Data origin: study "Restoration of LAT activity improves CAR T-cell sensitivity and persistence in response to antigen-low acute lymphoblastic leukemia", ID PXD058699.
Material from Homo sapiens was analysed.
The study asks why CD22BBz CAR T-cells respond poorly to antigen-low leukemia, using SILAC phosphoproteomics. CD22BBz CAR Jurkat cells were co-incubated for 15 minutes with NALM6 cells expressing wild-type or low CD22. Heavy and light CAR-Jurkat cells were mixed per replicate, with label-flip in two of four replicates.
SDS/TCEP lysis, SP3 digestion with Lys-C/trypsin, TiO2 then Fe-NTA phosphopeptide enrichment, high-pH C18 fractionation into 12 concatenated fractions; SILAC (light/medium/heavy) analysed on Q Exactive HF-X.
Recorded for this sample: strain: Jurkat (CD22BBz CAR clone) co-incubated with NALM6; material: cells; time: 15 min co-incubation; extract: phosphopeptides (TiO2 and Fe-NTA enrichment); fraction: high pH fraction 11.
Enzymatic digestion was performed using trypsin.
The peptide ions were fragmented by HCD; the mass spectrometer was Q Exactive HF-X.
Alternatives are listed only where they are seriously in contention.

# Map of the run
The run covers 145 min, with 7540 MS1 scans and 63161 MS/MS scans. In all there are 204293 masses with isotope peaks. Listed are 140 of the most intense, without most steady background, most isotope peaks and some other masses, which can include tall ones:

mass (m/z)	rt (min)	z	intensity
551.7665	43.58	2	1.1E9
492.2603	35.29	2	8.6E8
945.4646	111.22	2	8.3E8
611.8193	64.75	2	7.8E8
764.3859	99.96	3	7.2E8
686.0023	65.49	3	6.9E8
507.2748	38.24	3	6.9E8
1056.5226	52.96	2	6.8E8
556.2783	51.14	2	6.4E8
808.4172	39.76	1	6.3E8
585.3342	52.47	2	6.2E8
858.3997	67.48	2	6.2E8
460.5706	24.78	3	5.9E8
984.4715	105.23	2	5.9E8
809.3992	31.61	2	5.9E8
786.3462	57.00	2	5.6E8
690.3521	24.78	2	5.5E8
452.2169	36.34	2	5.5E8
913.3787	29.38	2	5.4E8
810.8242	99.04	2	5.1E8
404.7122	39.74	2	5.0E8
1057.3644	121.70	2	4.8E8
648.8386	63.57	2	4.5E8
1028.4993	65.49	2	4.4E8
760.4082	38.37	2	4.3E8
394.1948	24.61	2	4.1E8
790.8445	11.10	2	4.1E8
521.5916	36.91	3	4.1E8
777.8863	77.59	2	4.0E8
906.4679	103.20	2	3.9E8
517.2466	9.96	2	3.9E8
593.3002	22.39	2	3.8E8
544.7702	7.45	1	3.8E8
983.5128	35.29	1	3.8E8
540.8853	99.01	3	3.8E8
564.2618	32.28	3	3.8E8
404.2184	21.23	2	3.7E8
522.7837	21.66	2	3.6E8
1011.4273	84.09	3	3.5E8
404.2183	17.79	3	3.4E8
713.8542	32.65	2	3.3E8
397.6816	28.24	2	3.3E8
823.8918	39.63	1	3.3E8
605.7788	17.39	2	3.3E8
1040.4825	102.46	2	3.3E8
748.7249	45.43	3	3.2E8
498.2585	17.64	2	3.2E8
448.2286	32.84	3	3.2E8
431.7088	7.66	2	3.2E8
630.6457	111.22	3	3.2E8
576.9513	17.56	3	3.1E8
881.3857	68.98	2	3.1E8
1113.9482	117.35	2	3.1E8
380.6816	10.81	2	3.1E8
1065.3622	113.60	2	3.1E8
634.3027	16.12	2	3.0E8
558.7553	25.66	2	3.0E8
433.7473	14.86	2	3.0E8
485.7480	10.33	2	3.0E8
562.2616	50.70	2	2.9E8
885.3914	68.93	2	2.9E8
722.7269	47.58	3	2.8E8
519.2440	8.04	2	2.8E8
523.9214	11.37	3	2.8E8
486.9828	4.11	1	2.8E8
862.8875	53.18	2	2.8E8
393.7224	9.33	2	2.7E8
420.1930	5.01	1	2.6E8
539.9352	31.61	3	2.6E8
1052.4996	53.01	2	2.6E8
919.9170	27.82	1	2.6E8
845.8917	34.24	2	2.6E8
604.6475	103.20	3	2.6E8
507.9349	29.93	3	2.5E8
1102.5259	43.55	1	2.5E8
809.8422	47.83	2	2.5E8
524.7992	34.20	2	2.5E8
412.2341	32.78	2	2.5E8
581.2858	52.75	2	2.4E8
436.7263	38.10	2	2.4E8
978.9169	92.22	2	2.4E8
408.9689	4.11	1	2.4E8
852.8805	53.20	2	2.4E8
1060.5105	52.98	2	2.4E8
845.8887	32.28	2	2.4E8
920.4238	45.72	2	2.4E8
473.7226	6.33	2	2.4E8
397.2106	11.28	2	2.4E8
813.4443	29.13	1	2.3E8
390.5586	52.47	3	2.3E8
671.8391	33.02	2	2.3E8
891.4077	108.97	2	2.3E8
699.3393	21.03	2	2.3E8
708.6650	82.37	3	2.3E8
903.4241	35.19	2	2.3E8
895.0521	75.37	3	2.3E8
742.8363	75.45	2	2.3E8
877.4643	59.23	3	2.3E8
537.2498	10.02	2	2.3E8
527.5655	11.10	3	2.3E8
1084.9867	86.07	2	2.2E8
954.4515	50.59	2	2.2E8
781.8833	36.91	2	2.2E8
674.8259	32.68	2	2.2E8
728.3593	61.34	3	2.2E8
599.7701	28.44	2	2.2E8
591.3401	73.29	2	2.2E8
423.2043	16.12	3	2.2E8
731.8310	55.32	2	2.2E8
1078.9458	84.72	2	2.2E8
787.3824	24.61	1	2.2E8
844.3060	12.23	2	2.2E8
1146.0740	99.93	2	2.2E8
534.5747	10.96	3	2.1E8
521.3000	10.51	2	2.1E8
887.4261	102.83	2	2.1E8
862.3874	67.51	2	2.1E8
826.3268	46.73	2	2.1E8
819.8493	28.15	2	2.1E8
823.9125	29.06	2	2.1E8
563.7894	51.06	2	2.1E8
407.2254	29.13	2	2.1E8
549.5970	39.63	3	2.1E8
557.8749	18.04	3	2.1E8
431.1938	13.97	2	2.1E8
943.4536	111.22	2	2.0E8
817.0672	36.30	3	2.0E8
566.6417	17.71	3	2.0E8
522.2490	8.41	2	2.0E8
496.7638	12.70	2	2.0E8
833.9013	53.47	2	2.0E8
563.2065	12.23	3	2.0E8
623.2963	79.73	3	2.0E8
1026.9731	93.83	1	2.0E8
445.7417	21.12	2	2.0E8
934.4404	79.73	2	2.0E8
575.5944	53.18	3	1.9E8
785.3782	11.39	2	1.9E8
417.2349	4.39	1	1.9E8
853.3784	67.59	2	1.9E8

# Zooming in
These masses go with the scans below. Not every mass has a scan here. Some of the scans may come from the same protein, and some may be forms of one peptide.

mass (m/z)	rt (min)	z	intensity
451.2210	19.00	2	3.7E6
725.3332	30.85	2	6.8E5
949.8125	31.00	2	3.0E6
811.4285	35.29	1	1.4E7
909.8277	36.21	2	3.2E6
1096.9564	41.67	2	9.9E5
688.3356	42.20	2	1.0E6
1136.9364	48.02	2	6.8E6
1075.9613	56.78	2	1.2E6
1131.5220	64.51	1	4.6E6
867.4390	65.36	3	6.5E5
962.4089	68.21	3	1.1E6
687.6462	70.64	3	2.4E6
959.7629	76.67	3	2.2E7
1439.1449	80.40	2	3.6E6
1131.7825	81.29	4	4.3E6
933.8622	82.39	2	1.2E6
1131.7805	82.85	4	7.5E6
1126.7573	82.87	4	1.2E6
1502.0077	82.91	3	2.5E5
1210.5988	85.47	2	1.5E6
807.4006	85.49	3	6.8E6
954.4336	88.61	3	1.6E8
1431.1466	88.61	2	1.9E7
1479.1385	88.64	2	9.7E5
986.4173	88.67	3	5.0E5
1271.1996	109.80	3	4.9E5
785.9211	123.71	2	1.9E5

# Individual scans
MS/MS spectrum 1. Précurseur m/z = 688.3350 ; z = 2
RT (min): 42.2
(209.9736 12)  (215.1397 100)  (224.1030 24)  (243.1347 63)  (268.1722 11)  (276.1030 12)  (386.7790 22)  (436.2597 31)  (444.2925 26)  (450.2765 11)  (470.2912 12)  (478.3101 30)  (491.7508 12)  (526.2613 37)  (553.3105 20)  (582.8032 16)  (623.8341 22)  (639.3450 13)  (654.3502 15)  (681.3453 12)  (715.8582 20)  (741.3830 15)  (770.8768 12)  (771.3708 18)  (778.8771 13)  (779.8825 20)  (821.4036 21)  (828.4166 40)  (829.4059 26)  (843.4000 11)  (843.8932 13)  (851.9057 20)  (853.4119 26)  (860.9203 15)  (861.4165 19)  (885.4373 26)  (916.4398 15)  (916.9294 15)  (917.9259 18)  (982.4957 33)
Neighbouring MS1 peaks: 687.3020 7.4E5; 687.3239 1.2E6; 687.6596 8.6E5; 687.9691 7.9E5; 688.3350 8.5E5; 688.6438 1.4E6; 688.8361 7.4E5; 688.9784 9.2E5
Leading candidate: IIS(+79.97)PGSSTPSSTR(+6.02)
Assignment confidence: confident, 99%
Peak labels: 450.28: b5-98, 491.75: y10^2, 526.26: y11-98^2, 553.31: y5, 582.80: y12-98^2, 639.35: precursor-98^2, 654.35: y6, 741.38: y7, 828.42: y8, 885.44: y9, 982.50: y10

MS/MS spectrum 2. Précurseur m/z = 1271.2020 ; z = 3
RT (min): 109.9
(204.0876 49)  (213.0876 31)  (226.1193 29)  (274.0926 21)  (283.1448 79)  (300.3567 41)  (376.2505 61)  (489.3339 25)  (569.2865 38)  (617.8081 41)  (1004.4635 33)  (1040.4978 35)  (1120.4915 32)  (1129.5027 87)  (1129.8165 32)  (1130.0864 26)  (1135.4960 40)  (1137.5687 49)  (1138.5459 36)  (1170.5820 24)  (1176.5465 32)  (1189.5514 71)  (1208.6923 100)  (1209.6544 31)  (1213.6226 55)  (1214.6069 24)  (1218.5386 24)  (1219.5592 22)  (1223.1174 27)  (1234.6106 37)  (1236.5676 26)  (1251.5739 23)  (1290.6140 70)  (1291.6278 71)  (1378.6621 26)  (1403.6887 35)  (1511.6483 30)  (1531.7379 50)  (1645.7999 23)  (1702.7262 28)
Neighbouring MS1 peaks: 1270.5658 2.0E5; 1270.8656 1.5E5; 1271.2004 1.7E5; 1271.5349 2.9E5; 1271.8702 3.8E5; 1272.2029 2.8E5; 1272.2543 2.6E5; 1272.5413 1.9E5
Leading candidate: FYPDTS(+79.97)FQEDEDYR(+6.02)DFEYSGPPPSAM(+15.99)MNLEK(+4.03)
Assignment confidence: doubtful, 30%
Other contenders: FYPDT(+79.97)SFQEDEDYR(+6.02)DFEYSGPPPSAMM(+15.99)NLEK(+4.03), doubtful, 10%; FYPDT(+79.97)SFQEDEDYR(+6.02)DFEYSGPPPSAM(+15.99)MNLEK(+4.03), doubtful, 10%; FY(+79.97)PDTSFQEDEDYR(+6.02)DFEYSGPPPSAM(+15.99)MNLEK(+4.03), doubtful, 5%
Positional isomers that this scan does not fully resolve.
Peak labels (top candidate): 283.14: a2, 569.29: y10^2, 617.81: y11^2, 1040.50: y9, 1137.57: y10, 1219.56: y21-64^2, 1234.61: y11, 1251.57: y21^2, 1291.63: y12, 1378.66: y13, 1702.73: y28^2

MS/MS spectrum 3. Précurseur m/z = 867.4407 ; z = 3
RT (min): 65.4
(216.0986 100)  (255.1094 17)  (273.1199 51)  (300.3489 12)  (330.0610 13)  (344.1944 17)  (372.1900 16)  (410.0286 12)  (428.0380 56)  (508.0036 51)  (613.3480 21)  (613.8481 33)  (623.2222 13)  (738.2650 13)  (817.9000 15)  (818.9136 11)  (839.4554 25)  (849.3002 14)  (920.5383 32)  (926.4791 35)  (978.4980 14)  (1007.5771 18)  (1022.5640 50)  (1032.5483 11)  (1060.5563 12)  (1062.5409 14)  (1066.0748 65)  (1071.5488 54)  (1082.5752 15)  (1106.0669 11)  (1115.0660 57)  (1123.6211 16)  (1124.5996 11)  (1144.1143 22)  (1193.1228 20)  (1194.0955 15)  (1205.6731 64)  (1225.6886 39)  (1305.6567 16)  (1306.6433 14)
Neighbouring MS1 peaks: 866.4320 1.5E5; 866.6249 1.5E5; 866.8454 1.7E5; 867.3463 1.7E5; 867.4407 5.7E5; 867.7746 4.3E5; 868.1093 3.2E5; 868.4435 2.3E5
Leading candidate: NTGVSPASR(+6.02)PSPGT(+79.97)PTSPSNLTSGLK(+4.03)
Assignment confidence: leaning, 75%
Other contenders: NTGVSPASR(+6.02)PS(+79.97)PGTPTSPSNLTSGLK(+4.03), doubtful, 10%
Positional isomers that this scan does not fully resolve.
Peak labels (top candidate): 216.10: b2, 255.11: b3-18, 273.12: b3, 344.19: a4, 372.19: b4, 920.54: y9, 978.50: y19-18^2, 1007.58: y10, 1022.56: y21-98^2, 1060.56: b11, 1062.54: y21-18^2, 1066.07: y22-98^2, 1071.55: y21^2, 1106.07: y22-18^2, 1115.07: y22^2, 1144.11: y24-98^2, 1193.12: y24^2, 1205.67: y12

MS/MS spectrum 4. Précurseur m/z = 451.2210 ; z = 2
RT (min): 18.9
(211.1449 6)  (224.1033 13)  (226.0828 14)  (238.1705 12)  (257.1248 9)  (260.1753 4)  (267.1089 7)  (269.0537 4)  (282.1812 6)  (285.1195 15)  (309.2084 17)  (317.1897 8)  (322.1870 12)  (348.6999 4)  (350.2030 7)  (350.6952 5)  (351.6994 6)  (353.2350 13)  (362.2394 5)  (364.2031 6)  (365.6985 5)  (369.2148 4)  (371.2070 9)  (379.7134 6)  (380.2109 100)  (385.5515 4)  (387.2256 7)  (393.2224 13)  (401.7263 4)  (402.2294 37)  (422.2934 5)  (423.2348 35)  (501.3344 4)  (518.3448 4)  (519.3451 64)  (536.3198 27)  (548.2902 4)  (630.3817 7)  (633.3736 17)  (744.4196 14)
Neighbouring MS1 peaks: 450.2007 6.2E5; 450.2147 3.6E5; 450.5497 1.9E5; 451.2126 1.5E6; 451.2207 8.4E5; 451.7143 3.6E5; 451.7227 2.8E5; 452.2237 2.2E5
Leading candidate: SS(+79.97)QPLASK(+4.03)
Assignment confidence: tentative, 55%
Other contenders: S(+79.97)SQPLASK(+4.03), tentative, 45%
Positional isomers that this scan does not fully resolve.
Peak labels (top candidate): 238.17: y2, 260.18: y5^2, 282.18: int(PLA), 285.12: b3-98, 309.21: y3, 369.21: int(PLAS), 402.23: precursor-98^2, 422.29: y4, 501.33: y5-18, 519.35: y5, 630.38: y6-17

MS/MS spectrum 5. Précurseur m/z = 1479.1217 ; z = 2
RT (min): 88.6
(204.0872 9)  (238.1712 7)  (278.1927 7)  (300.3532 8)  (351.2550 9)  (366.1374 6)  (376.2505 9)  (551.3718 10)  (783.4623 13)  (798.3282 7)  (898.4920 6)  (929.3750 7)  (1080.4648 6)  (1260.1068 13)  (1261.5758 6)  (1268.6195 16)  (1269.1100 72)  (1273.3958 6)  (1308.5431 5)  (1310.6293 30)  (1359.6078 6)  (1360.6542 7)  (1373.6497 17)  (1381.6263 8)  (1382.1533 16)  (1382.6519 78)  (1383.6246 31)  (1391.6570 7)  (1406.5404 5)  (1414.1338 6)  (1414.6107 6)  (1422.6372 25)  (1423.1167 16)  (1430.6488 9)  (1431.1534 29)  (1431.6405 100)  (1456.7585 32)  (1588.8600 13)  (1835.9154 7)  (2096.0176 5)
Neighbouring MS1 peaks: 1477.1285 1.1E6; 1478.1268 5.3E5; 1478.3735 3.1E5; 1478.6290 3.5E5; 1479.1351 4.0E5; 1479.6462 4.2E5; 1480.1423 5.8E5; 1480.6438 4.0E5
Leading candidate: S(+79.97)GT(+79.97)PTQDEM(+15.99)MDK(+4.03)PTSSSVDTMSLLSK(+4.03)
Assignment confidence: doubtful, 35%
Other contenders: S(+79.97)GT(+79.97)PTQDEMM(+15.99)DK(+4.03)PTSSSVDTMSLLSK(+4.03), doubtful, 35%; S(+79.97)GTPT(+79.97)QDEM(+15.99)MDK(+4.03)PTSSSVDTMSLLSK(+4.03), doubtful, 10%
Positional isomers that this scan does not fully resolve.
Peak labels (top candidate): 238.17: y2, 351.26: y3, 551.37: y5, 783.46: y7, 898.49: y8, 1456.76: y14, 1588.86: y15

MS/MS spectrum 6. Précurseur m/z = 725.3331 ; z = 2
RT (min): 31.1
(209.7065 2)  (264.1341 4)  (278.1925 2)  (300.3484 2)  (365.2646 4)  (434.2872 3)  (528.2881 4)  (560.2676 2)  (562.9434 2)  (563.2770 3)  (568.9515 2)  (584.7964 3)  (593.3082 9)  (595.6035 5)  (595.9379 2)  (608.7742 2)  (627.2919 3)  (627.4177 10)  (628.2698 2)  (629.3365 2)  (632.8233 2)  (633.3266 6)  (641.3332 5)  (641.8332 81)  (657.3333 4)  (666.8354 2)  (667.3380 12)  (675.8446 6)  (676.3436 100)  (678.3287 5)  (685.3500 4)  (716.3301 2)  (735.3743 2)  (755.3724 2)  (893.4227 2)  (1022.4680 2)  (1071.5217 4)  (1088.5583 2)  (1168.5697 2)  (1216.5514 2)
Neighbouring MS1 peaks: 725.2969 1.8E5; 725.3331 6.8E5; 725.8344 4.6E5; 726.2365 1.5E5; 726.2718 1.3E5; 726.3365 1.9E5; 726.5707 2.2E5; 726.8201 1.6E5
Leading candidate: S(+79.97)PPPGR(+6.02)DESYPR(+6.02)
Assignment confidence: confident, 99%
Peak labels: 264.13: b3-98, 278.19: y2, 528.29: y4, 584.80: y10-17^2, 593.31: y10^2, 632.82: y11-18^2, 633.33: y11-17^2, 641.83: y11^2, 657.33: y5, 676.34: precursor-98^2, 716.33: precursor-18^2, 1071.52: y9-17, 1088.56: y9, 1168.57: y10-17

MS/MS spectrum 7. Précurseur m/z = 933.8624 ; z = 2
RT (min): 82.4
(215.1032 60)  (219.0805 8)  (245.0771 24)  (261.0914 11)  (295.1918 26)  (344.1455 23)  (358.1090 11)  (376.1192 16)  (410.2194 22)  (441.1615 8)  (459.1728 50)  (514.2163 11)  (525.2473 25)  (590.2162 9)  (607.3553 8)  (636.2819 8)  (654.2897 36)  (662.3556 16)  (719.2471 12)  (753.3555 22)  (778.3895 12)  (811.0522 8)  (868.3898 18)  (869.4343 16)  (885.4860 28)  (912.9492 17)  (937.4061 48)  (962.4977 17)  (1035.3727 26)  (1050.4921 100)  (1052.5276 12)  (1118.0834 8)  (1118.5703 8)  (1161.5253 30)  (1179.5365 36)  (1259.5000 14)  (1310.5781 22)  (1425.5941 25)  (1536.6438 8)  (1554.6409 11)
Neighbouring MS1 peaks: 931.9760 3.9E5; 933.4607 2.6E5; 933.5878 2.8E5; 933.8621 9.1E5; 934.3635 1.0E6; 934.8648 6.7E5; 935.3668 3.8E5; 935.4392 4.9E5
Leading candidate: DVEDMELS(+79.97)DVEDDGSK(+4.03)
Assignment confidence: confident, 99%
Peak labels: 215.10: b2, 245.08: int(ED), 261.09: int(ME), 295.19: y3, 344.15: b3, 358.11: int(EDM-18), 376.12: int(EDM), 410.22: y4, 441.16: b4-18, 459.17: b4, 525.25: y5, 590.22: b5, 636.28: y6-18, 654.29: y6, 753.36: y7, 868.39: y8, 937.41: y9-98, 1050.49: y10-98, 1179.54: y11-98, 1259.50: y11-18, 1310.58: y12-98, 1425.59: y13-98, 1554.64: y14-98

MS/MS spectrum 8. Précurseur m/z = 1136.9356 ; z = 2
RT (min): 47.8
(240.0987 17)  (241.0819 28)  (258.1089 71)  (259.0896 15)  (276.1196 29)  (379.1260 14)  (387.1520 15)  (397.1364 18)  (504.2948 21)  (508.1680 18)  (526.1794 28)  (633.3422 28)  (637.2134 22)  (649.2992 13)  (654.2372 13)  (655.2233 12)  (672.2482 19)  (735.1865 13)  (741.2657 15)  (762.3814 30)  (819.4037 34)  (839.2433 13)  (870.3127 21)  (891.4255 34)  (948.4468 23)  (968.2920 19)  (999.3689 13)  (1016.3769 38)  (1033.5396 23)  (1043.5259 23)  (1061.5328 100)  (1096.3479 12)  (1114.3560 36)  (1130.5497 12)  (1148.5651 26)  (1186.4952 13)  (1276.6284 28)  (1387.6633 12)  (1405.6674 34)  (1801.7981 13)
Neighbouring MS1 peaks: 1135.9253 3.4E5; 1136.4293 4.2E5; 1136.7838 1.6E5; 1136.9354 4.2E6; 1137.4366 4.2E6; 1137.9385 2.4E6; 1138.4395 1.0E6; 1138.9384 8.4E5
Leading candidate: LEK(+4.03)EEEEGISQES(+79.97)S(+79.97)EEEQ
Assignment confidence: confident, 99%
Peak labels: 258.11: y2-18, 259.09: y2-17, 276.12: y2, 387.15: y3-18, 504.29: b4, 633.34: b5, 762.38: b6, 891.43: b7, 948.45: b8, 999.37: b16^2, 1033.54: a9, 1043.53: b9-18, 1061.53: b9, 1114.36: y9-98, 1130.55: b10-18, 1148.57: b10, 1276.63: b11, 1387.66: b12-18, 1405.67: b12

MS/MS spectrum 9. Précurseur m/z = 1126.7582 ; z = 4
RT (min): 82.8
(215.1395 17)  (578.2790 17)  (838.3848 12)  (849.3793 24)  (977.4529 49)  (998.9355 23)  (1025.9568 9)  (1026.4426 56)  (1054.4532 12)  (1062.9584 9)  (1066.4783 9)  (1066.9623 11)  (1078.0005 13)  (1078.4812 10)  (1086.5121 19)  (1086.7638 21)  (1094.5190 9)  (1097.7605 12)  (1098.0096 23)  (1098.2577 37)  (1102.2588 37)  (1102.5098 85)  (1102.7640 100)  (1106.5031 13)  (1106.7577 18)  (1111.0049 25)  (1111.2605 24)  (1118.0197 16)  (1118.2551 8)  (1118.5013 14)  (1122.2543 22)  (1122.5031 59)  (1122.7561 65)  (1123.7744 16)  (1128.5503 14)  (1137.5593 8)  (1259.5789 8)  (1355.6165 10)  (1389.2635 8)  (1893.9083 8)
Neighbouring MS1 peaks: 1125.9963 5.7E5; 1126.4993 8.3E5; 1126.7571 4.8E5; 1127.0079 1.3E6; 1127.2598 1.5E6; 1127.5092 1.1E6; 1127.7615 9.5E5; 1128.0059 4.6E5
Leading candidate: ELSNSVSTYRPFGLGSES(+79.97)PYKQPSDGMERPSSLM(+15.99)DSSQEK
Assignment confidence: doubtful, 35%
Other contenders: ELSNSVSTYRPFGLGSES(+79.97)PYKQPSDGM(+15.99)ERPSSLMDSSQEK, doubtful, 10%
Positional isomers that this scan does not fully resolve.
Peak labels (top candidate): 215.14: a2, 578.28: y5, 838.38: y22^3, 849.38: y15^2, 998.94: y18^2, 1054.45: y19-17^2, 1062.96: y19^2, 1102.26: precursor-98^4, 1102.51: precursor-98^4 M+1, 1102.76: precursor-98^4 M+2, 1118.50: y20-17^2, 1122.25: precursor-18^4, 1122.50: precursor-17^4, 1122.76: precursor-17^4 M+1, 1137.56: b10, 1893.91: b18-98

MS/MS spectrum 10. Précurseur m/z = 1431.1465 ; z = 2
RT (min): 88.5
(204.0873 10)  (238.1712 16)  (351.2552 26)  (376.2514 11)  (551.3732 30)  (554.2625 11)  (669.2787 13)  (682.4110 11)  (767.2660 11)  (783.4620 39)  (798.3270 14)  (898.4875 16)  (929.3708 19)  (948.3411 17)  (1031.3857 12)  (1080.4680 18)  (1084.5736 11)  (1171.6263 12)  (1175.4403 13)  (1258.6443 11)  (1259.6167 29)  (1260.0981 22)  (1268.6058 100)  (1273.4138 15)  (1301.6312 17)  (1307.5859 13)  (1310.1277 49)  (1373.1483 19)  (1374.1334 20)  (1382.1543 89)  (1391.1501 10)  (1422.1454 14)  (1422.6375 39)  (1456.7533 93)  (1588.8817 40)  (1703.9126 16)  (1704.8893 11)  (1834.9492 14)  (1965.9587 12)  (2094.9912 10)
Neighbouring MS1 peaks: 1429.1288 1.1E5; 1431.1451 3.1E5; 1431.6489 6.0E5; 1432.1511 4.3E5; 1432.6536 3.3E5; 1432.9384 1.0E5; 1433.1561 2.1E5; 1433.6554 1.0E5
Leading candidate: SGT(+79.97)PTQDEMMDK(+4.03)PTSSSVDTMSLLSK(+4.03)
Assignment confidence: leaning, 80%
Other contenders: S(+79.97)GTPTQDEMMDK(+4.03)PTSSSVDTMSLLSK(+4.03), doubtful, 10%; SGTPT(+79.97)QDEMMDK(+4.03)PTSSSVDTMSLLSK(+4.03), doubtful, 5%
Positional isomers that this scan does not fully resolve.
Peak labels (top candidate): 238.17: y2, 351.26: y3, 551.37: y5, 554.26: b6-98, 669.28: b7-98, 682.41: y6, 767.27: b7, 783.46: y7, 798.33: b8-98, 898.49: y8, 929.37: b9-98, 1031.39: b19-17^2, 1084.57: y10, 1171.63: y11, 1175.44: b11-98, 1258.64: y12, 1259.62: y23-18^2, 1260.10: y23-17^2, 1268.61: y23^2, 1273.41: b11, 1310.13: y24-98^2, 1382.15: precursor-98^2, 1422.15: precursor-18^2, 1422.64: precursor-17^2, 1456.75: y14, 1588.88: y15, 1703.91: y16, 1834.95: y17, 1965.96: y18, 2094.99: y19

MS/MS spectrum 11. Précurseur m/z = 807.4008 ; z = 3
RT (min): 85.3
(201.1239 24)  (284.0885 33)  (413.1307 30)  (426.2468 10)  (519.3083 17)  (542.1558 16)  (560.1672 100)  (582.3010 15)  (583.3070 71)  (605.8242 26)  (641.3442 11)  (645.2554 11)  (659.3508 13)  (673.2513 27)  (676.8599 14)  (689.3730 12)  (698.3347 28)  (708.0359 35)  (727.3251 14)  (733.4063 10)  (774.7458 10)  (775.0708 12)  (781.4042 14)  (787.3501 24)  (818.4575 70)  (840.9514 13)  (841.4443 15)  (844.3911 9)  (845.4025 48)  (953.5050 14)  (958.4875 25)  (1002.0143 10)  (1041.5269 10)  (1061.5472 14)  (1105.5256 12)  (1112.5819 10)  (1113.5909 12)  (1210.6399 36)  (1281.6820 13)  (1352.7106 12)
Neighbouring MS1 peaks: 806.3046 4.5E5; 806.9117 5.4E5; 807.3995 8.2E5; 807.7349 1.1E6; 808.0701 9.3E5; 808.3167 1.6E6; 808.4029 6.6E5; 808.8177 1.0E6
Leading candidate: SLFS(+79.97)PQNTLAAPTGHPPTSGVEK(+4.03)
Assignment confidence: fairly confident, 90%
Peak labels: 201.12: b2, 605.82: y12^2, 641.34: y13^2, 676.86: y14^2, 733.41: y15^2, 774.75: precursor-98^3, 818.46: y8, 840.95: y17^2, 953.51: y19^2, 1041.53: b10-98, 1061.55: y21-98^2, 1112.58: b11-98, 1113.59: y11, 1210.64: y12, 1281.68: y13, 1352.71: y14

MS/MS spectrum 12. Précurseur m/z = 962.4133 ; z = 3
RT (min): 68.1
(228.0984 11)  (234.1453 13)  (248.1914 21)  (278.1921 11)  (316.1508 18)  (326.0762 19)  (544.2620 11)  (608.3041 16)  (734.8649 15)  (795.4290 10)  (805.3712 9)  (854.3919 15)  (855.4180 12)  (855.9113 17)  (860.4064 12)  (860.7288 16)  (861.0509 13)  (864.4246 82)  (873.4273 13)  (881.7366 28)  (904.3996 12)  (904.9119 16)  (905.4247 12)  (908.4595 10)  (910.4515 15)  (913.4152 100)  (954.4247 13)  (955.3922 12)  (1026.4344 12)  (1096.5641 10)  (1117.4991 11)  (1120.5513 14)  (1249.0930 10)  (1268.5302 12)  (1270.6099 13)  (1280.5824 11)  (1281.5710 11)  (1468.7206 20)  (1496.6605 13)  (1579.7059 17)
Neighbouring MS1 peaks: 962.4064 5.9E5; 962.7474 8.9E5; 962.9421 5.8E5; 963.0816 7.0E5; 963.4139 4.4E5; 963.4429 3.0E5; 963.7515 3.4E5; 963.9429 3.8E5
Leading candidate: SGT(+79.97)PTQDEM(+15.99)MDKPTSSSVDTM(+15.99)SLLSK
Assignment confidence: doubtful, 35%
Other contenders: S(+79.97)GTPTQDEMM(+15.99)DKPTSSSVDTM(+15.99)SLLSK, doubtful, 30%; S(+79.97)GTPTQDEM(+15.99)MDKPTSSSVDTM(+15.99)SLLSK, doubtful, 30%
Positional isomers that this scan does not fully resolve.
Peak labels (top candidate): 228.10: b3-98, 234.15: y2, 316.15: int(VDT), 326.08: b3, 734.86: y14^2, 795.43: y7, 910.45: y8, 1096.56: y10, 1117.50: y20^2, 1270.61: y12, 1280.58: y23^2, 1468.72: y14

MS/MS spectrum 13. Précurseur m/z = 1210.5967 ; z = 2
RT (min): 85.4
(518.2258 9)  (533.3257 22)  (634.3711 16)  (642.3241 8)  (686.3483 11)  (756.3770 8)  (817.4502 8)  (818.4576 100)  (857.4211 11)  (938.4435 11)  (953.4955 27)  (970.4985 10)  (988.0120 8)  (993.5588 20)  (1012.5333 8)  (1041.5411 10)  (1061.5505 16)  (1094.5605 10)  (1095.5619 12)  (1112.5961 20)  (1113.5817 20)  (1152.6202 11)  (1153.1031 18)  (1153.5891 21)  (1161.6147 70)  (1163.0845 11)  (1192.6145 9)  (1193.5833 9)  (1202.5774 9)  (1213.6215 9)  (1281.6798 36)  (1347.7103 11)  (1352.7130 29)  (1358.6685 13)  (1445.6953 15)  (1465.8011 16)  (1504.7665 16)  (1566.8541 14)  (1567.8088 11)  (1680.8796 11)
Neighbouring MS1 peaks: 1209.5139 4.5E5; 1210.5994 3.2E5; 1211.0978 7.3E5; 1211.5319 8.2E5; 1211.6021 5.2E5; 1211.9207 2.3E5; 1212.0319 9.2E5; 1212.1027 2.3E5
The same neutral mass as scan 11, in a different charge state and at about the same time. Shared peaks include scan 11's y8, y11, y13, y14 and y19^2.
Leading candidate: SLFS(+79.97)PQNTLAAPTGHPPTSGVEK(+4.03)
Assignment confidence: confident, 98%
Peak labels: 642.32: b6-98, 756.38: b7-98, 818.46: y8, 857.42: b8-98, 953.50: y19^2, 970.50: b9-98, 988.01: y20-98^2, 1012.53: y10, 1041.54: b10-98, 1061.55: y21-98^2, 1095.56: y11-18, 1113.58: y11, 1161.61: precursor-98^2, 1192.61: y12-18, 1281.68: y13, 1352.71: y14, 1465.80: y15, 1504.77: b15-98, 1566.85: y16, 1680.88: y17

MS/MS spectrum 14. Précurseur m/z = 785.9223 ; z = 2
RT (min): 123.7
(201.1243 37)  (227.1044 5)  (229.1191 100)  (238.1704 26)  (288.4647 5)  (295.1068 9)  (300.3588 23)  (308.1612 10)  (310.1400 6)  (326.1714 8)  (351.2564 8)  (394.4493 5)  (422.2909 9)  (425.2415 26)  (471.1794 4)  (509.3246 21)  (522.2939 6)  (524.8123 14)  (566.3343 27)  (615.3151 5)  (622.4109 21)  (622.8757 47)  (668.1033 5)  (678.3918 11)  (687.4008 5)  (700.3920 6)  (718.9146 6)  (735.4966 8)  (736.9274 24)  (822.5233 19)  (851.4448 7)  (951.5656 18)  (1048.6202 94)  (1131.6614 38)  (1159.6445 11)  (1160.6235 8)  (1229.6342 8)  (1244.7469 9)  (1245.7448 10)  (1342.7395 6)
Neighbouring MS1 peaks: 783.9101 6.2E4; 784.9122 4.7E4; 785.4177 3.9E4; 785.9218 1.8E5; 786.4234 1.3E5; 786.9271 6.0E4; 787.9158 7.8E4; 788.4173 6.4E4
Leading candidate: VEIT(+79.97)PESILSALSK(+4.03)
Assignment confidence: confident, 99%
Peak labels: 201.12: a2, 227.10: int(PE), 229.12: b2, 238.17: y2, 295.11: int(IT(+79.97)), 351.26: y3, 422.29: y4, 425.24: b4-98, 509.32: y5, 522.29: b5-98, 524.81: y10^2, 566.33: y11-98^2, 615.32: y11^2, 622.41: y6, 622.88: y12-98^2, 687.40: y13-98^2, 735.50: y7, 736.93: precursor-98^2, 822.52: y8, 851.44: b8-98, 951.57: y9, 1048.62: y10, 1131.66: y11-98, 1229.63: y11, 1244.75: y12-98, 1245.74: y12-98 M+1

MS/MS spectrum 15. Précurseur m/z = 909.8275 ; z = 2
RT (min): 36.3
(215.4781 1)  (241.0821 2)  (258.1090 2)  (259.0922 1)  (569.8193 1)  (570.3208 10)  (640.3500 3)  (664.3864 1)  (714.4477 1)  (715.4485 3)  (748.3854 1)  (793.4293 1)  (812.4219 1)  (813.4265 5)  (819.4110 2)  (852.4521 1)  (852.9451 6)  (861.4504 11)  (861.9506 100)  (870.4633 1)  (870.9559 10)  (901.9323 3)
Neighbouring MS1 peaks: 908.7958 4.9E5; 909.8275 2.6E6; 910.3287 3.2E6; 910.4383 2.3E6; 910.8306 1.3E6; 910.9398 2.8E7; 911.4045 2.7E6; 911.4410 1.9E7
Leading candidate: EEEEGISQESS(+79.97)EEEQ
Assignment confidence: doubtful, 20%
Other contenders: EEEEGIS(+79.97)QESSEEEQ, doubtful, 20%; EEEEGISQES(+79.97)SEEEQ, doubtful, 20%
Positional isomers that this scan does not fully resolve.
Peak labels (top candidate): 241.08: b2-18, 258.11: y2-18, 259.09: b2

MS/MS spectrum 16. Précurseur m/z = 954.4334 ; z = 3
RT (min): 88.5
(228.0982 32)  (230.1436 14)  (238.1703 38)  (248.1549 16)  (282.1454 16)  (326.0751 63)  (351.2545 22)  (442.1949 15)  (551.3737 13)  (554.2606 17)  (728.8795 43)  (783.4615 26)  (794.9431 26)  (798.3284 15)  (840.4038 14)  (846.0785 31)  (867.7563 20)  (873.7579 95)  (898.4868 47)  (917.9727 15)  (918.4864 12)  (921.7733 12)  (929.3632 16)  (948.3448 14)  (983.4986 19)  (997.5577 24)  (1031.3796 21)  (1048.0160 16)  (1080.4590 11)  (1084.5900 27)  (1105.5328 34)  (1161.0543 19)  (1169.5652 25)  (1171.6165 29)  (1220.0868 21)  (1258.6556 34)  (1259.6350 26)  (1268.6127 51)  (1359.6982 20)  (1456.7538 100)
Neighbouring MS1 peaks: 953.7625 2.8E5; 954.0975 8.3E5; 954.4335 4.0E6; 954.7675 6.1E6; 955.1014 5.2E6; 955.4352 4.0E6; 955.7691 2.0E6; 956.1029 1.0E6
Leading candidate: SGT(+79.97)PTQDEMMDK(+4.03)PTSSSVDTMSLLSK(+4.03)
Assignment confidence: tentative, 55%
Other contenders: S(+79.97)GTPTQDEMMDK(+4.03)PTSSSVDTMSLLSK(+4.03), tentative, 40%
Positional isomers that this scan does not fully resolve.
Peak labels (top candidate): 228.10: b3-98, 238.17: y2, 248.15: int(DK(+4.03)), 326.08: b3, 351.25: y3, 442.19: int(PTQD), 551.37: y5, 554.26: b6-98, 728.88: y14^2, 783.46: y7, 794.94: y15^2, 798.33: b8-98, 846.08: y23^3, 898.49: y8, 917.97: y17^2, 921.77: precursor-98^3, 929.36: b9-98, 983.50: y18^2, 997.56: y9, 1048.02: y19^2, 1084.59: y10, 1105.53: y20^2, 1161.05: y21-17^2, 1169.57: y21^2, 1171.62: y11, 1220.09: y22^2, 1258.66: y12, 1268.61: y23^2, 1359.70: y13, 1456.75: y14

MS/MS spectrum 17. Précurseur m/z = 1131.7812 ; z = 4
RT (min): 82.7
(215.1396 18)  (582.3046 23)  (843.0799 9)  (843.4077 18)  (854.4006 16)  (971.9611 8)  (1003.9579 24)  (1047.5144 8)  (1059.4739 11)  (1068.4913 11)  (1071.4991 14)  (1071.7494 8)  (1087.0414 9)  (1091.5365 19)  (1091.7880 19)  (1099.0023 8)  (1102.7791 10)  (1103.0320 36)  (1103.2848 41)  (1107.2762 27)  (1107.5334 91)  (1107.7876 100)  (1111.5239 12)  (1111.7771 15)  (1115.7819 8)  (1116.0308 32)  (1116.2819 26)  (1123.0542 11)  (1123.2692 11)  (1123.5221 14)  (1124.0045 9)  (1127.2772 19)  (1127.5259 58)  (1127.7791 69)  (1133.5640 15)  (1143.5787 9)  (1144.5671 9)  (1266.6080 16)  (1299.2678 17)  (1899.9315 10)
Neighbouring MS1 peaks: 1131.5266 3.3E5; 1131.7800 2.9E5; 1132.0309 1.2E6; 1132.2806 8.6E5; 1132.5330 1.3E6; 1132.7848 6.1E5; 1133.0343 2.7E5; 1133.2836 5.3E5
Leading candidate: ELSNSVSTYR(+6.02)PFGLGSES(+79.97)PYK(+4.03)QPSDGMER(+6.02)PSSLM(+15.99)DSSQEK(+4.03)
Assignment confidence: doubtful, 35%
Other contenders: ELSNSVSTYR(+6.02)PFGLGSES(+79.97)PYK(+4.03)QPSDGM(+15.99)ER(+6.02)PSSLMDSSQEK(+4.03), doubtful, 10%
Positional isomers that this scan does not fully resolve.
Peak labels (top candidate): 215.14: a2, 582.30: y5, 843.08: y22^3, 843.41: y22^3 M+1, 854.40: y15^2, 971.96: y18-64^2, 1003.96: y18^2, 1059.47: y19-17^2, 1107.28: precursor-98^4, 1107.53: precursor-98^4 M+1, 1107.79: precursor-98^4 M+2, 1115.78: precursor-64^4, 1116.03: precursor-64^4 M+1, 1116.28: precursor-64^4 M+2, 1127.28: precursor-18^4, 1127.53: precursor-17^4, 1127.78: precursor-17^4 M+1, 1143.58: b10, 1899.93: b18-98

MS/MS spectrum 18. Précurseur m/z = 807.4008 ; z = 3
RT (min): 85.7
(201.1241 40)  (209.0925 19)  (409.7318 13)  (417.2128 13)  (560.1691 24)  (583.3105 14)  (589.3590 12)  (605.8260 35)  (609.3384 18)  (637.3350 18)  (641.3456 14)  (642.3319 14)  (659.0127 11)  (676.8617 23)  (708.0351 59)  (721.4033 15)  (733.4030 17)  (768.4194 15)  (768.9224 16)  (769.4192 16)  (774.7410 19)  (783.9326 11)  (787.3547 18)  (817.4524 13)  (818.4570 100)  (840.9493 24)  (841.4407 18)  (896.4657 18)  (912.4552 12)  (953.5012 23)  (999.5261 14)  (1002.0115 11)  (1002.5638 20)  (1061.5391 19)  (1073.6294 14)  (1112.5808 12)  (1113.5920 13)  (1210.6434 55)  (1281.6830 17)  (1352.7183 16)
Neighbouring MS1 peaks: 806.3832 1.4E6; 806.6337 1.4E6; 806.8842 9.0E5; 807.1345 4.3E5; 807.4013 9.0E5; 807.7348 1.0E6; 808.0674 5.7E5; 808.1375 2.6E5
The same precursor as scan 11 and at about the same time. The peaks in common include scan 11's y12^2, y13, y13^2, y14, y14^2, y15^2, y17^2 and y19^2.
Leading candidate: SLFS(+79.97)PQNTLAAPTGHPPTSGVEK(+4.03)
Assignment confidence: confident, 99%
Peak labels: 201.12: b2, 409.73: y8^2, 417.21: b4-98, 605.83: y12^2, 641.35: y13^2, 642.33: b6-98, 676.86: y14^2, 721.40: y7, 733.40: y15^2, 774.74: precursor-98^3, 783.93: y16^2, 818.46: y8, 840.95: y17^2, 896.47: y18-17^2, 953.50: y19^2, 1061.54: y21-98^2, 1112.58: b11-98, 1113.59: y11, 1210.64: y12, 1281.68: y13, 1352.72: y14

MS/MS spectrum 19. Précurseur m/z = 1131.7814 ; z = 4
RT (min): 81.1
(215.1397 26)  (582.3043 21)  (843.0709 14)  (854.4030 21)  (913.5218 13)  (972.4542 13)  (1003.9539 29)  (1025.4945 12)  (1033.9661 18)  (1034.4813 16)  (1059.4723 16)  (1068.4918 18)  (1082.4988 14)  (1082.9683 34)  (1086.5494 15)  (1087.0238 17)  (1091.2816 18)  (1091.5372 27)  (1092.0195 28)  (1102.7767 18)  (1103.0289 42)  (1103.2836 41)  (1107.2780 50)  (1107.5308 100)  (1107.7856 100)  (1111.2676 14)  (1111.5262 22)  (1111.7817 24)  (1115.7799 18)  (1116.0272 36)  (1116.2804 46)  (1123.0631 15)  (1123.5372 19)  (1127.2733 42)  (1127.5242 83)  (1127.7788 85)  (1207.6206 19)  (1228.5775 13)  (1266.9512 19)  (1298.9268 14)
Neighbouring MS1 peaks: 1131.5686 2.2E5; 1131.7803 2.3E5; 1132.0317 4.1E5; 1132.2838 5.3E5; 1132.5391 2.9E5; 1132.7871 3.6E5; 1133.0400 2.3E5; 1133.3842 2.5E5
Leading candidate: ELSNSVSTYR(+6.02)PFGLGSES(+79.97)PYK(+4.03)QPSDGMER(+6.02)PSSLM(+15.99)DSSQEK(+4.03)
Assignment confidence: tentative, 40%
Peak labels: 215.14: a2, 582.30: y5, 843.07: y22^3, 854.40: y15^2, 1003.95: y18^2, 1059.47: y19-17^2, 1107.28: precursor-98^4, 1107.53: precursor-98^4 M+1, 1107.79: precursor-98^4 M+2, 1115.78: precursor-64^4, 1116.03: precursor-64^4 M+1, 1116.28: precursor-64^4 M+2, 1127.27: precursor-18^4, 1127.52: precursor-17^4, 1127.78: precursor-17^4 M+1, 1228.58: y11, 1298.93: y34^3

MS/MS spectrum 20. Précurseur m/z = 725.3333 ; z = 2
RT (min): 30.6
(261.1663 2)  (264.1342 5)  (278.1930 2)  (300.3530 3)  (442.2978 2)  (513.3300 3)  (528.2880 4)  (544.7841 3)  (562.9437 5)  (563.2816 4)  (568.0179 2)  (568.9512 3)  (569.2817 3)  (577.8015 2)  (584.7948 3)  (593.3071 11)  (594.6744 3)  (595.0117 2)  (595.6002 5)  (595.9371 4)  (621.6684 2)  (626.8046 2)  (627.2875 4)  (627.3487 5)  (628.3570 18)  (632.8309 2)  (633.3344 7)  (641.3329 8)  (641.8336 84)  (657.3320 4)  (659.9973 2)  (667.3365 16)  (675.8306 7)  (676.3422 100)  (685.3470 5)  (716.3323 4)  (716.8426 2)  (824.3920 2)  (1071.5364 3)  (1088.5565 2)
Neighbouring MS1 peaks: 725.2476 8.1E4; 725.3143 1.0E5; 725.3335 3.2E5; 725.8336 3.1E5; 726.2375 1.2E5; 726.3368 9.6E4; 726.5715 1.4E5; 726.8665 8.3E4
The same precursor as scan 6 and at about the same time. Shared peaks include that scan's y2, y4, y5, y9, y10^2 and y11^2.
Leading candidate: S(+79.97)PPPGR(+6.02)DESYPR(+6.02)
Assignment confidence: confident, 99%
Peak labels: 261.17: y2-17, 264.13: b3-98, 278.19: y2, 528.29: y4, 544.78: y9^2, 584.79: y10-17^2, 593.31: y10^2, 632.83: y11-18^2, 641.83: y11^2, 657.33: y5, 676.34: precursor-98^2, 716.33: precursor-18^2, 1071.54: y9-17, 1088.56: y9

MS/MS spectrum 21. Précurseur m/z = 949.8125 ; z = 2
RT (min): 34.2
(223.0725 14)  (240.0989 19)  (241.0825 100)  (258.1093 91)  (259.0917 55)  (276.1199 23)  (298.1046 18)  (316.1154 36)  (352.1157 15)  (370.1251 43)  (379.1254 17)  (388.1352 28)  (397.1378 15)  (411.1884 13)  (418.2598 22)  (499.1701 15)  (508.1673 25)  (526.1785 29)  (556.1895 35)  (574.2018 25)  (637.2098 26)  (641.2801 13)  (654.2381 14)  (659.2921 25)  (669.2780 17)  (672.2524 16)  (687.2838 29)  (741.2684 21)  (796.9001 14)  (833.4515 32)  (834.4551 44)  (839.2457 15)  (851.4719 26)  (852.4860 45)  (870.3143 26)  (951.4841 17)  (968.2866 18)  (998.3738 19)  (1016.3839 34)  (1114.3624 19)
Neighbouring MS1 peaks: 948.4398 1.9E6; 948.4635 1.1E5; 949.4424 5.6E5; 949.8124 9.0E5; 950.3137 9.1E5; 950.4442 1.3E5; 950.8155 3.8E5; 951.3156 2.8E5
Against scan 8, the neutral mass is about 374.25 Da lighter. The peaks in common include that scan's y2. Moved by the same mass: that scan's b5 to 259.09 (b2 here), b6 to 388.14 (b3 here), b8 to 574.20 (b5 here), b9 to 687.28 (b6 here).
Leading candidate: EEEEGISQES(+79.97)S(+79.97)EEEQ
Assignment confidence: leaning, 80%
Peak labels: 241.08: b2-18, 258.11: y2-18, 259.09: b2, 276.12: y2, 298.10: int(EEG-18), 316.12: int(EEG), 370.13: b3-18, 388.14: b3, 499.17: b4-18, 556.19: b5-18, 574.20: b5, 659.29: a6, 669.28: b6-18, 687.28: b6, 1114.36: y9-98

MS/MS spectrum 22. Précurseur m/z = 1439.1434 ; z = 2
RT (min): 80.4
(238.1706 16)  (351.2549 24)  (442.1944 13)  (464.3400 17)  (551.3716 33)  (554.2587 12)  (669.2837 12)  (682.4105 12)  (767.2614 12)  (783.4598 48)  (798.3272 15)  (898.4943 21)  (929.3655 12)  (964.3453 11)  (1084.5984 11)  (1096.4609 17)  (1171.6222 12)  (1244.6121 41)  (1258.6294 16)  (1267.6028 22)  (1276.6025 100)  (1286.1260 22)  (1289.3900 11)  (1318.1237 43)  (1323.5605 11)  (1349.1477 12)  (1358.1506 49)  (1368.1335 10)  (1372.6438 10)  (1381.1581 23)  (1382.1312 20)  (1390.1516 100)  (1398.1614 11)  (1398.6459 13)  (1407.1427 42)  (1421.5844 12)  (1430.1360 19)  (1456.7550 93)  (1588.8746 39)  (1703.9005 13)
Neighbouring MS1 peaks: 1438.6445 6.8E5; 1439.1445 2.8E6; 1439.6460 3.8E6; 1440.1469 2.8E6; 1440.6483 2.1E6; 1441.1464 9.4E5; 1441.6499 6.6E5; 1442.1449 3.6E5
Leading candidate: SGT(+79.97)PTQDEMM(+15.99)DK(+4.03)PTSSSVDTMSLLSK(+4.03)
Assignment confidence: leaning, 65%
Other contenders: SGTPT(+79.97)QDEMM(+15.99)DK(+4.03)PTSSSVDTMSLLSK(+4.03), doubtful, 20%; S(+79.97)GTPTQDEMM(+15.99)DK(+4.03)PTSSSVDTMSLLSK(+4.03), doubtful, 15%
Positional isomers that this scan does not fully resolve.
Peak labels (top candidate): 238.17: y2, 351.25: y3, 442.19: int(PTQD), 464.34: y4, 551.37: y5, 554.26: b6-98, 669.28: b7-98, 682.41: y6, 767.26: b7, 783.46: y7, 798.33: b8-98, 898.49: y8, 929.37: b9-98, 1084.60: y10, 1171.62: y11, 1244.61: y23-64^2, 1267.60: y23-18^2, 1276.60: y23^2, 1318.12: y24-98^2, 1323.56: b12-98, 1390.15: precursor-98^2, 1407.14: precursor-64^2, 1430.14: precursor-18^2, 1456.76: y14, 1588.87: y15, 1703.90: y16

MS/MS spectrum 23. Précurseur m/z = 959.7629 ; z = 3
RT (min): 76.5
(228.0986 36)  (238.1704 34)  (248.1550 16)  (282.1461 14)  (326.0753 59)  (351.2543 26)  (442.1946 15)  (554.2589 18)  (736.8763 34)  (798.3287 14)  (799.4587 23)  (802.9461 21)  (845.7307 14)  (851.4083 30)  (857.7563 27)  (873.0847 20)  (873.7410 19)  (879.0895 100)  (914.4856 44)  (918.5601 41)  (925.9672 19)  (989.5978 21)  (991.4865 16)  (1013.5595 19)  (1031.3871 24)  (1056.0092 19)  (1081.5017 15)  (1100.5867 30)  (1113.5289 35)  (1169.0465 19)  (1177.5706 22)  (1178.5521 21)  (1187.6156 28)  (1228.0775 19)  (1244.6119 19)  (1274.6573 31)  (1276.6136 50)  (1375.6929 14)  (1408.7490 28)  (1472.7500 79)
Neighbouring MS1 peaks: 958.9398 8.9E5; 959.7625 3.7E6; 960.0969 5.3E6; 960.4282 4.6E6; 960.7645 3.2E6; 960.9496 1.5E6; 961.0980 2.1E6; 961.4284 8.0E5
Leading candidate: SGT(+79.97)PTQDEMMDK(+4.03)PTSSSVDTM(+15.99)SLLSK(+4.03)
Assignment confidence: tentative, 50%
Other contenders: S(+79.97)GTPTQDEMMDK(+4.03)PTSSSVDTM(+15.99)SLLSK(+4.03), tentative, 45%
Positional isomers that this scan does not fully resolve.
Peak labels (top candidate): 228.10: b3-98, 238.17: y2, 248.16: int(DK(+4.03)), 326.08: b3, 351.25: y3, 442.19: int(PTQD), 554.26: b6-98, 736.88: y14^2, 798.33: b8-98, 799.46: y7, 802.95: y15^2, 851.41: y23^3, 914.49: y8, 925.97: y17^2, 991.49: y18^2, 1013.56: y9, 1031.39: b19-17^2, 1056.01: y19^2, 1100.59: y10, 1113.53: y20^2, 1169.05: y21-17^2, 1177.57: y21^2, 1187.62: y11, 1228.08: y22^2, 1244.61: y23-64^2, 1274.66: y12, 1276.61: y23^2, 1375.69: y13, 1408.75: y14-64, 1472.75: y14

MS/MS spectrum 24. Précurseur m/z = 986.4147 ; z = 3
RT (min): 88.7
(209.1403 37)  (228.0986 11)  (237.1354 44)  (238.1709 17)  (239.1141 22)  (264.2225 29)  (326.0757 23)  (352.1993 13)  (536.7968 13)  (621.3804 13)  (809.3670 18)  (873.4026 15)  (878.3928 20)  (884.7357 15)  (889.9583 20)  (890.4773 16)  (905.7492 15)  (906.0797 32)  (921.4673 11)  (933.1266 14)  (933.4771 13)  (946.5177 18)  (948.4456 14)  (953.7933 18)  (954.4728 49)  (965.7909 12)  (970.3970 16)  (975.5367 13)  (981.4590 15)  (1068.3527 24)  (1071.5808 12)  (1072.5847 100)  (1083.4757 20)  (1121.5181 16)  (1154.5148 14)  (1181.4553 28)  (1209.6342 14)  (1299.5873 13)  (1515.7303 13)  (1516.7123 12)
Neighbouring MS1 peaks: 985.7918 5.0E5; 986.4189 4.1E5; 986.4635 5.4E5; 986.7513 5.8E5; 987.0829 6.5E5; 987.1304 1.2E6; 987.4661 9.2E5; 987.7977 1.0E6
Leading candidate: unassigned

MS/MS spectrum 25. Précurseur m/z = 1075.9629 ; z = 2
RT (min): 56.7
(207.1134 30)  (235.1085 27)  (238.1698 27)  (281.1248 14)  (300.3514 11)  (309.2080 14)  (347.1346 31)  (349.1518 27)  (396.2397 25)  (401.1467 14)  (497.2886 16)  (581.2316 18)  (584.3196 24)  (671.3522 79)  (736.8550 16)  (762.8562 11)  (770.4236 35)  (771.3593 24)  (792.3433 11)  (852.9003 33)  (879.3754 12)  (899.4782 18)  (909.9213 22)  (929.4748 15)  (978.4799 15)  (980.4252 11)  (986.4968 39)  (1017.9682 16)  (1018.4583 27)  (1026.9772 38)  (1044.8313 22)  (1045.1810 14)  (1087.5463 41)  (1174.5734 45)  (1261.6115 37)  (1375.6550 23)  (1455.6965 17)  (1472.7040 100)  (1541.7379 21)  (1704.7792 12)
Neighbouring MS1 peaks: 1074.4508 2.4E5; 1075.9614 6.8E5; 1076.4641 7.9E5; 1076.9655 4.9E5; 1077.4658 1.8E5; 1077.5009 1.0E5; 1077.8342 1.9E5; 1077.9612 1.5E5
Leading candidate: SFNYS(+79.97)PNSSTSEVSSTSASK(+4.03)
Assignment confidence: confident, 99%
Peak labels: 207.11: a2, 235.11: b2, 238.17: y2, 309.21: y3, 349.15: b3, 396.24: y4, 497.29: y5, 581.23: b5-98, 584.32: y6, 671.35: y7, 736.86: y15^2, 770.42: y8, 771.36: y16-98^2, 852.90: y17-98^2, 909.92: y18-98^2, 986.50: y10, 1026.98: precursor-98^2, 1087.55: y11, 1174.57: y12, 1261.61: y13, 1375.66: y14, 1472.70: y15, 1541.74: y16-98, 1704.78: y17-98

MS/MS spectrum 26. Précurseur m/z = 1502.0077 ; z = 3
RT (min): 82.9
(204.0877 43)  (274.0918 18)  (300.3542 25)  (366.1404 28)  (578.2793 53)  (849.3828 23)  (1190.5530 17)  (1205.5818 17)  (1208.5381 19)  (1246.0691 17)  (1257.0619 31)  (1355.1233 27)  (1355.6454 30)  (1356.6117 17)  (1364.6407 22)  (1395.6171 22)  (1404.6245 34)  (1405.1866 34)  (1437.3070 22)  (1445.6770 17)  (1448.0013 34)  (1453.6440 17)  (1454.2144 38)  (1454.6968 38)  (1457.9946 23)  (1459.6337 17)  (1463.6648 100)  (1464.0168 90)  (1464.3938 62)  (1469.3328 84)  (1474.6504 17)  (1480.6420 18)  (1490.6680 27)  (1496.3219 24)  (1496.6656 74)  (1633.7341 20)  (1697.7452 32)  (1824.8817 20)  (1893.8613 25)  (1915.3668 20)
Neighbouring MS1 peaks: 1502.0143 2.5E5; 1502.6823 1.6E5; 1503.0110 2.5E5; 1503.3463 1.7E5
Leading candidate: ELSNSVSTYRPFGLGSES(+79.97)PYKQPSDGM(+15.99)ERPSSLMDSSQEK
Assignment confidence: doubtful, 25%
Other contenders: ELSNS(+79.97)VSTYRPFGLGSESPYKQPSDGM(+15.99)ERPSSLMDSSQEK, doubtful, 10%; ELSNSVS(+79.97)TYRPFGLGSESPYKQPSDGM(+15.99)ERPSSLMDSSQEK, doubtful, 5%; ELSNSVSTYRPFGLGSES(+79.97)PYKQPSDGMERPSSLM(+15.99)DSSQEK, doubtful, 5%
Positional isomers that this scan does not fully resolve.
Peak labels (top candidate): 578.28: y5, 849.38: y15^2, 1190.55: b21^2, 1205.58: b22-98^2, 1208.54: y11, 1246.07: b22-17^2, 1257.06: y22^2, 1355.12: b25-98^2, 1364.64: y12, 1395.62: b25-17^2, 1469.33: precursor-98^3, 1496.32: precursor-17^3, 1496.67: precursor-17^3 M+1, 1697.75: y15, 1824.88: b17, 1893.86: b18-98

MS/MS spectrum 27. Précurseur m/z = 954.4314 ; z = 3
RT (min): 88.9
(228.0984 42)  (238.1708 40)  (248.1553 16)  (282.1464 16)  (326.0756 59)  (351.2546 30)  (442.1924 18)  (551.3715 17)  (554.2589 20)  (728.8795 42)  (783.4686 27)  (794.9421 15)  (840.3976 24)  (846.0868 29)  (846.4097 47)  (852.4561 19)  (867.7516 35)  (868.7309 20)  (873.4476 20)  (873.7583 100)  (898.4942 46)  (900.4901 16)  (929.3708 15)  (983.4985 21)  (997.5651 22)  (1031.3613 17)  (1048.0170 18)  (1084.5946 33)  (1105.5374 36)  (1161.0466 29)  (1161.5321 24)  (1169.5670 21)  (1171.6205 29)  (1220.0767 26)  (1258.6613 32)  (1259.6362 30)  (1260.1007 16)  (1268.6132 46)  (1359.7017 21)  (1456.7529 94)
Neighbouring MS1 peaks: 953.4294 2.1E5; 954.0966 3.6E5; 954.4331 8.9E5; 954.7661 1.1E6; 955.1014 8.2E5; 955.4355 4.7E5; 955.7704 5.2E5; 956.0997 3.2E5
Leading candidate: SGT(+79.97)PTQDEMMDK(+4.03)PTSSSVDTMSLLSK(+4.03)
Assignment confidence: tentative, 55%
Other contenders: S(+79.97)GTPTQDEMMDK(+4.03)PTSSSVDTMSLLSK(+4.03), tentative, 40%
Positional isomers that this scan does not fully resolve.
Peak labels (top candidate): 228.10: b3-98, 238.17: y2, 248.16: int(DK(+4.03)), 326.08: b3, 351.25: y3, 442.19: int(PTQD), 551.37: y5, 554.26: b6-98, 728.88: y14^2, 783.47: y7, 794.94: y15^2, 852.46: y16^2, 898.49: y8, 929.37: b9-98, 983.50: y18^2, 997.57: y9, 1048.02: y19^2, 1084.59: y10, 1105.54: y20^2, 1161.05: y21-17^2, 1169.57: y21^2, 1171.62: y11, 1220.08: y22^2, 1258.66: y12, 1260.10: y23-17^2, 1268.61: y23^2, 1359.70: y13, 1456.75: y14

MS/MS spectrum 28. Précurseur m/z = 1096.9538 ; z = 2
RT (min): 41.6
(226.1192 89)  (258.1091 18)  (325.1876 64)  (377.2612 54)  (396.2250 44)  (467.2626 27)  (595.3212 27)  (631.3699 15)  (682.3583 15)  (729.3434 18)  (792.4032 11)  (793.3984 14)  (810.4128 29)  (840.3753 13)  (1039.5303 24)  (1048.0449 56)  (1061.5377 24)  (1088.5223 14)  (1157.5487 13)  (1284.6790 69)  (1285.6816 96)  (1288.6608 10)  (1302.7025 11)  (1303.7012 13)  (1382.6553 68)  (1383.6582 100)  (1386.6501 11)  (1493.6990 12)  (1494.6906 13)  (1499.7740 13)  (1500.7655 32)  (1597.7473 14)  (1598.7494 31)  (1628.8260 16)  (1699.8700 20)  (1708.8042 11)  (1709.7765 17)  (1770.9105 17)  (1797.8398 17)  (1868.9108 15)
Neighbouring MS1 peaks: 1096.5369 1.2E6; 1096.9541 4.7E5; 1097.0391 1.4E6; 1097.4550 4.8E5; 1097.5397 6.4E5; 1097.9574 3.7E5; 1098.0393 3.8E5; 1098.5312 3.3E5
Leading candidate: LEK(+4.03)EEEEGIS(+79.97)QESSEEEQ
Assignment confidence: doubtful, 30%
Other contenders: LEK(+4.03)EEEEGISQES(+79.97)SEEEQ, doubtful, 15%; LEK(+4.03)EEEEGISQESS(+79.97)EEEQ, doubtful, 10%
Positional isomers that this scan does not fully resolve.
Peak labels (top candidate): 258.11: y2-18, 1061.54: b9

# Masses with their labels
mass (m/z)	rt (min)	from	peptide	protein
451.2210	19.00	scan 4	SS(+79.97)QPLASK(+4.03) (site uncertain)	HMGA1
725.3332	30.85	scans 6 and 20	S(+79.97)PPPGR(+6.02)DESYPR(+6.02)	RPRD2
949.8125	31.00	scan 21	EEEEGISQES(+79.97)S(+79.97)EEEQ (uncertain)	HMGA1, if the peptide is right
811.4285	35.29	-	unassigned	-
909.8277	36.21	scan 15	EEEEGISQESS(+79.97)EEEQ (only a guess)	HMGA1, if the peptide is right
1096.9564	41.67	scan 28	LEK(+4.03)EEEEGIS(+79.97)QESSEEEQ (only a guess)	HMGA1, if the peptide is right
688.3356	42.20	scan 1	IIS(+79.97)PGSSTPSSTR(+6.02)	RPRD2
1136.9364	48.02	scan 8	LEK(+4.03)EEEEGISQES(+79.97)S(+79.97)EEEQ	HMGA1
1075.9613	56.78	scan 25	SFNYS(+79.97)PNSSTSEVSSTSASK(+4.03)	RPRD2
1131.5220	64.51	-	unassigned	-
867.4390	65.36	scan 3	NTGVSPASR(+6.02)PSPGT(+79.97)PTSPSNLTSGLK(+4.03) (site uncertain)	RPRD2
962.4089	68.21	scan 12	SGT(+79.97)PTQDEM(+15.99)MDKPTSSSVDTM(+15.99)SLLSK (site uncertain)	RPRD2
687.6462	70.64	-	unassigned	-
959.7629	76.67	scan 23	SGT(+79.97)PTQDEMMDK(+4.03)PTSSSVDTM(+15.99)SLLSK(+4.03) (site uncertain)	RPRD2
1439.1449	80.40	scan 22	SGT(+79.97)PTQDEMM(+15.99)DK(+4.03)PTSSSVDTMSLLSK(+4.03) (site uncertain)	RPRD2
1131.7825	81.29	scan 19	ELSNSVSTYR(+6.02)PFGLGSES(+79.97)PYK(+4.03)QPSDGMER(+6.02)PSSLM(+15.99)DSSQEK(+4.03) (only a guess)	RPRD2, if the peptide is right
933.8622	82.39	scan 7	DVEDMELS(+79.97)DVEDDGSK(+4.03)	RPRD2
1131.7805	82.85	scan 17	ELSNSVSTYR(+6.02)PFGLGSES(+79.97)PYK(+4.03)QPSDGMER(+6.02)PSSLM(+15.99)DSSQEK(+4.03) (only a guess)	RPRD2, if the peptide is right
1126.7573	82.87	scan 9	ELSNSVSTYRPFGLGSES(+79.97)PYKQPSDGMERPSSLM(+15.99)DSSQEK (only a guess)	RPRD2, if the peptide is right
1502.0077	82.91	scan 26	ELSNSVSTYRPFGLGSES(+79.97)PYKQPSDGM(+15.99)ERPSSLMDSSQEK (only a guess)	RPRD2, if the peptide is right
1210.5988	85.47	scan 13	SLFS(+79.97)PQNTLAAPTGHPPTSGVEK(+4.03)	RPRD2
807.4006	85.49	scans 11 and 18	SLFS(+79.97)PQNTLAAPTGHPPTSGVEK(+4.03)	RPRD2
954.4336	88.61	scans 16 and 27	SGT(+79.97)PTQDEMMDK(+4.03)PTSSSVDTMSLLSK(+4.03) (site uncertain)	RPRD2
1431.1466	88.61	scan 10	SGT(+79.97)PTQDEMMDK(+4.03)PTSSSVDTMSLLSK(+4.03) (site uncertain)	RPRD2
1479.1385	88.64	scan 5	S(+79.97)GT(+79.97)PTQDEM(+15.99)MDK(+4.03)PTSSSVDTMSLLSK(+4.03) (site uncertain)	RPRD2
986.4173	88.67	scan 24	unassigned	-
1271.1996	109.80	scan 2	FYPDTS(+79.97)FQEDEDYR(+6.02)DFEYSGPPPSAM(+15.99)MNLEK(+4.03) (only a guess)	RPRD2, if the peptide is right
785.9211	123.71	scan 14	VEIT(+79.97)PESILSALSK(+4.03)	RPRD2

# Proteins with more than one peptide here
- Scans 1, 3, 5, 6, 7, 10, 11, 12, 13, 14, 16, 18, 20, 22, 23, 25 and 27: 8 peptides of Regulation of nuclear pre-mRNA domain-containing protein 2 (RPRD2, Q5VT52). These scans cover residues 367-382, 469-494, 514-527, 589-608, 730-780 and 973-995 of its 1461 residues. Scans 2, 9, 17, 19 and 26 may belong here too.
- Scans 4 and 8: 2 peptides of High mobility group protein HMG-I/HMG-Y (HMGA1, P17096). These scans cover residues 8-15 and 90-107 of its 107 residues. Scans 15, 21 and 28 may belong here too.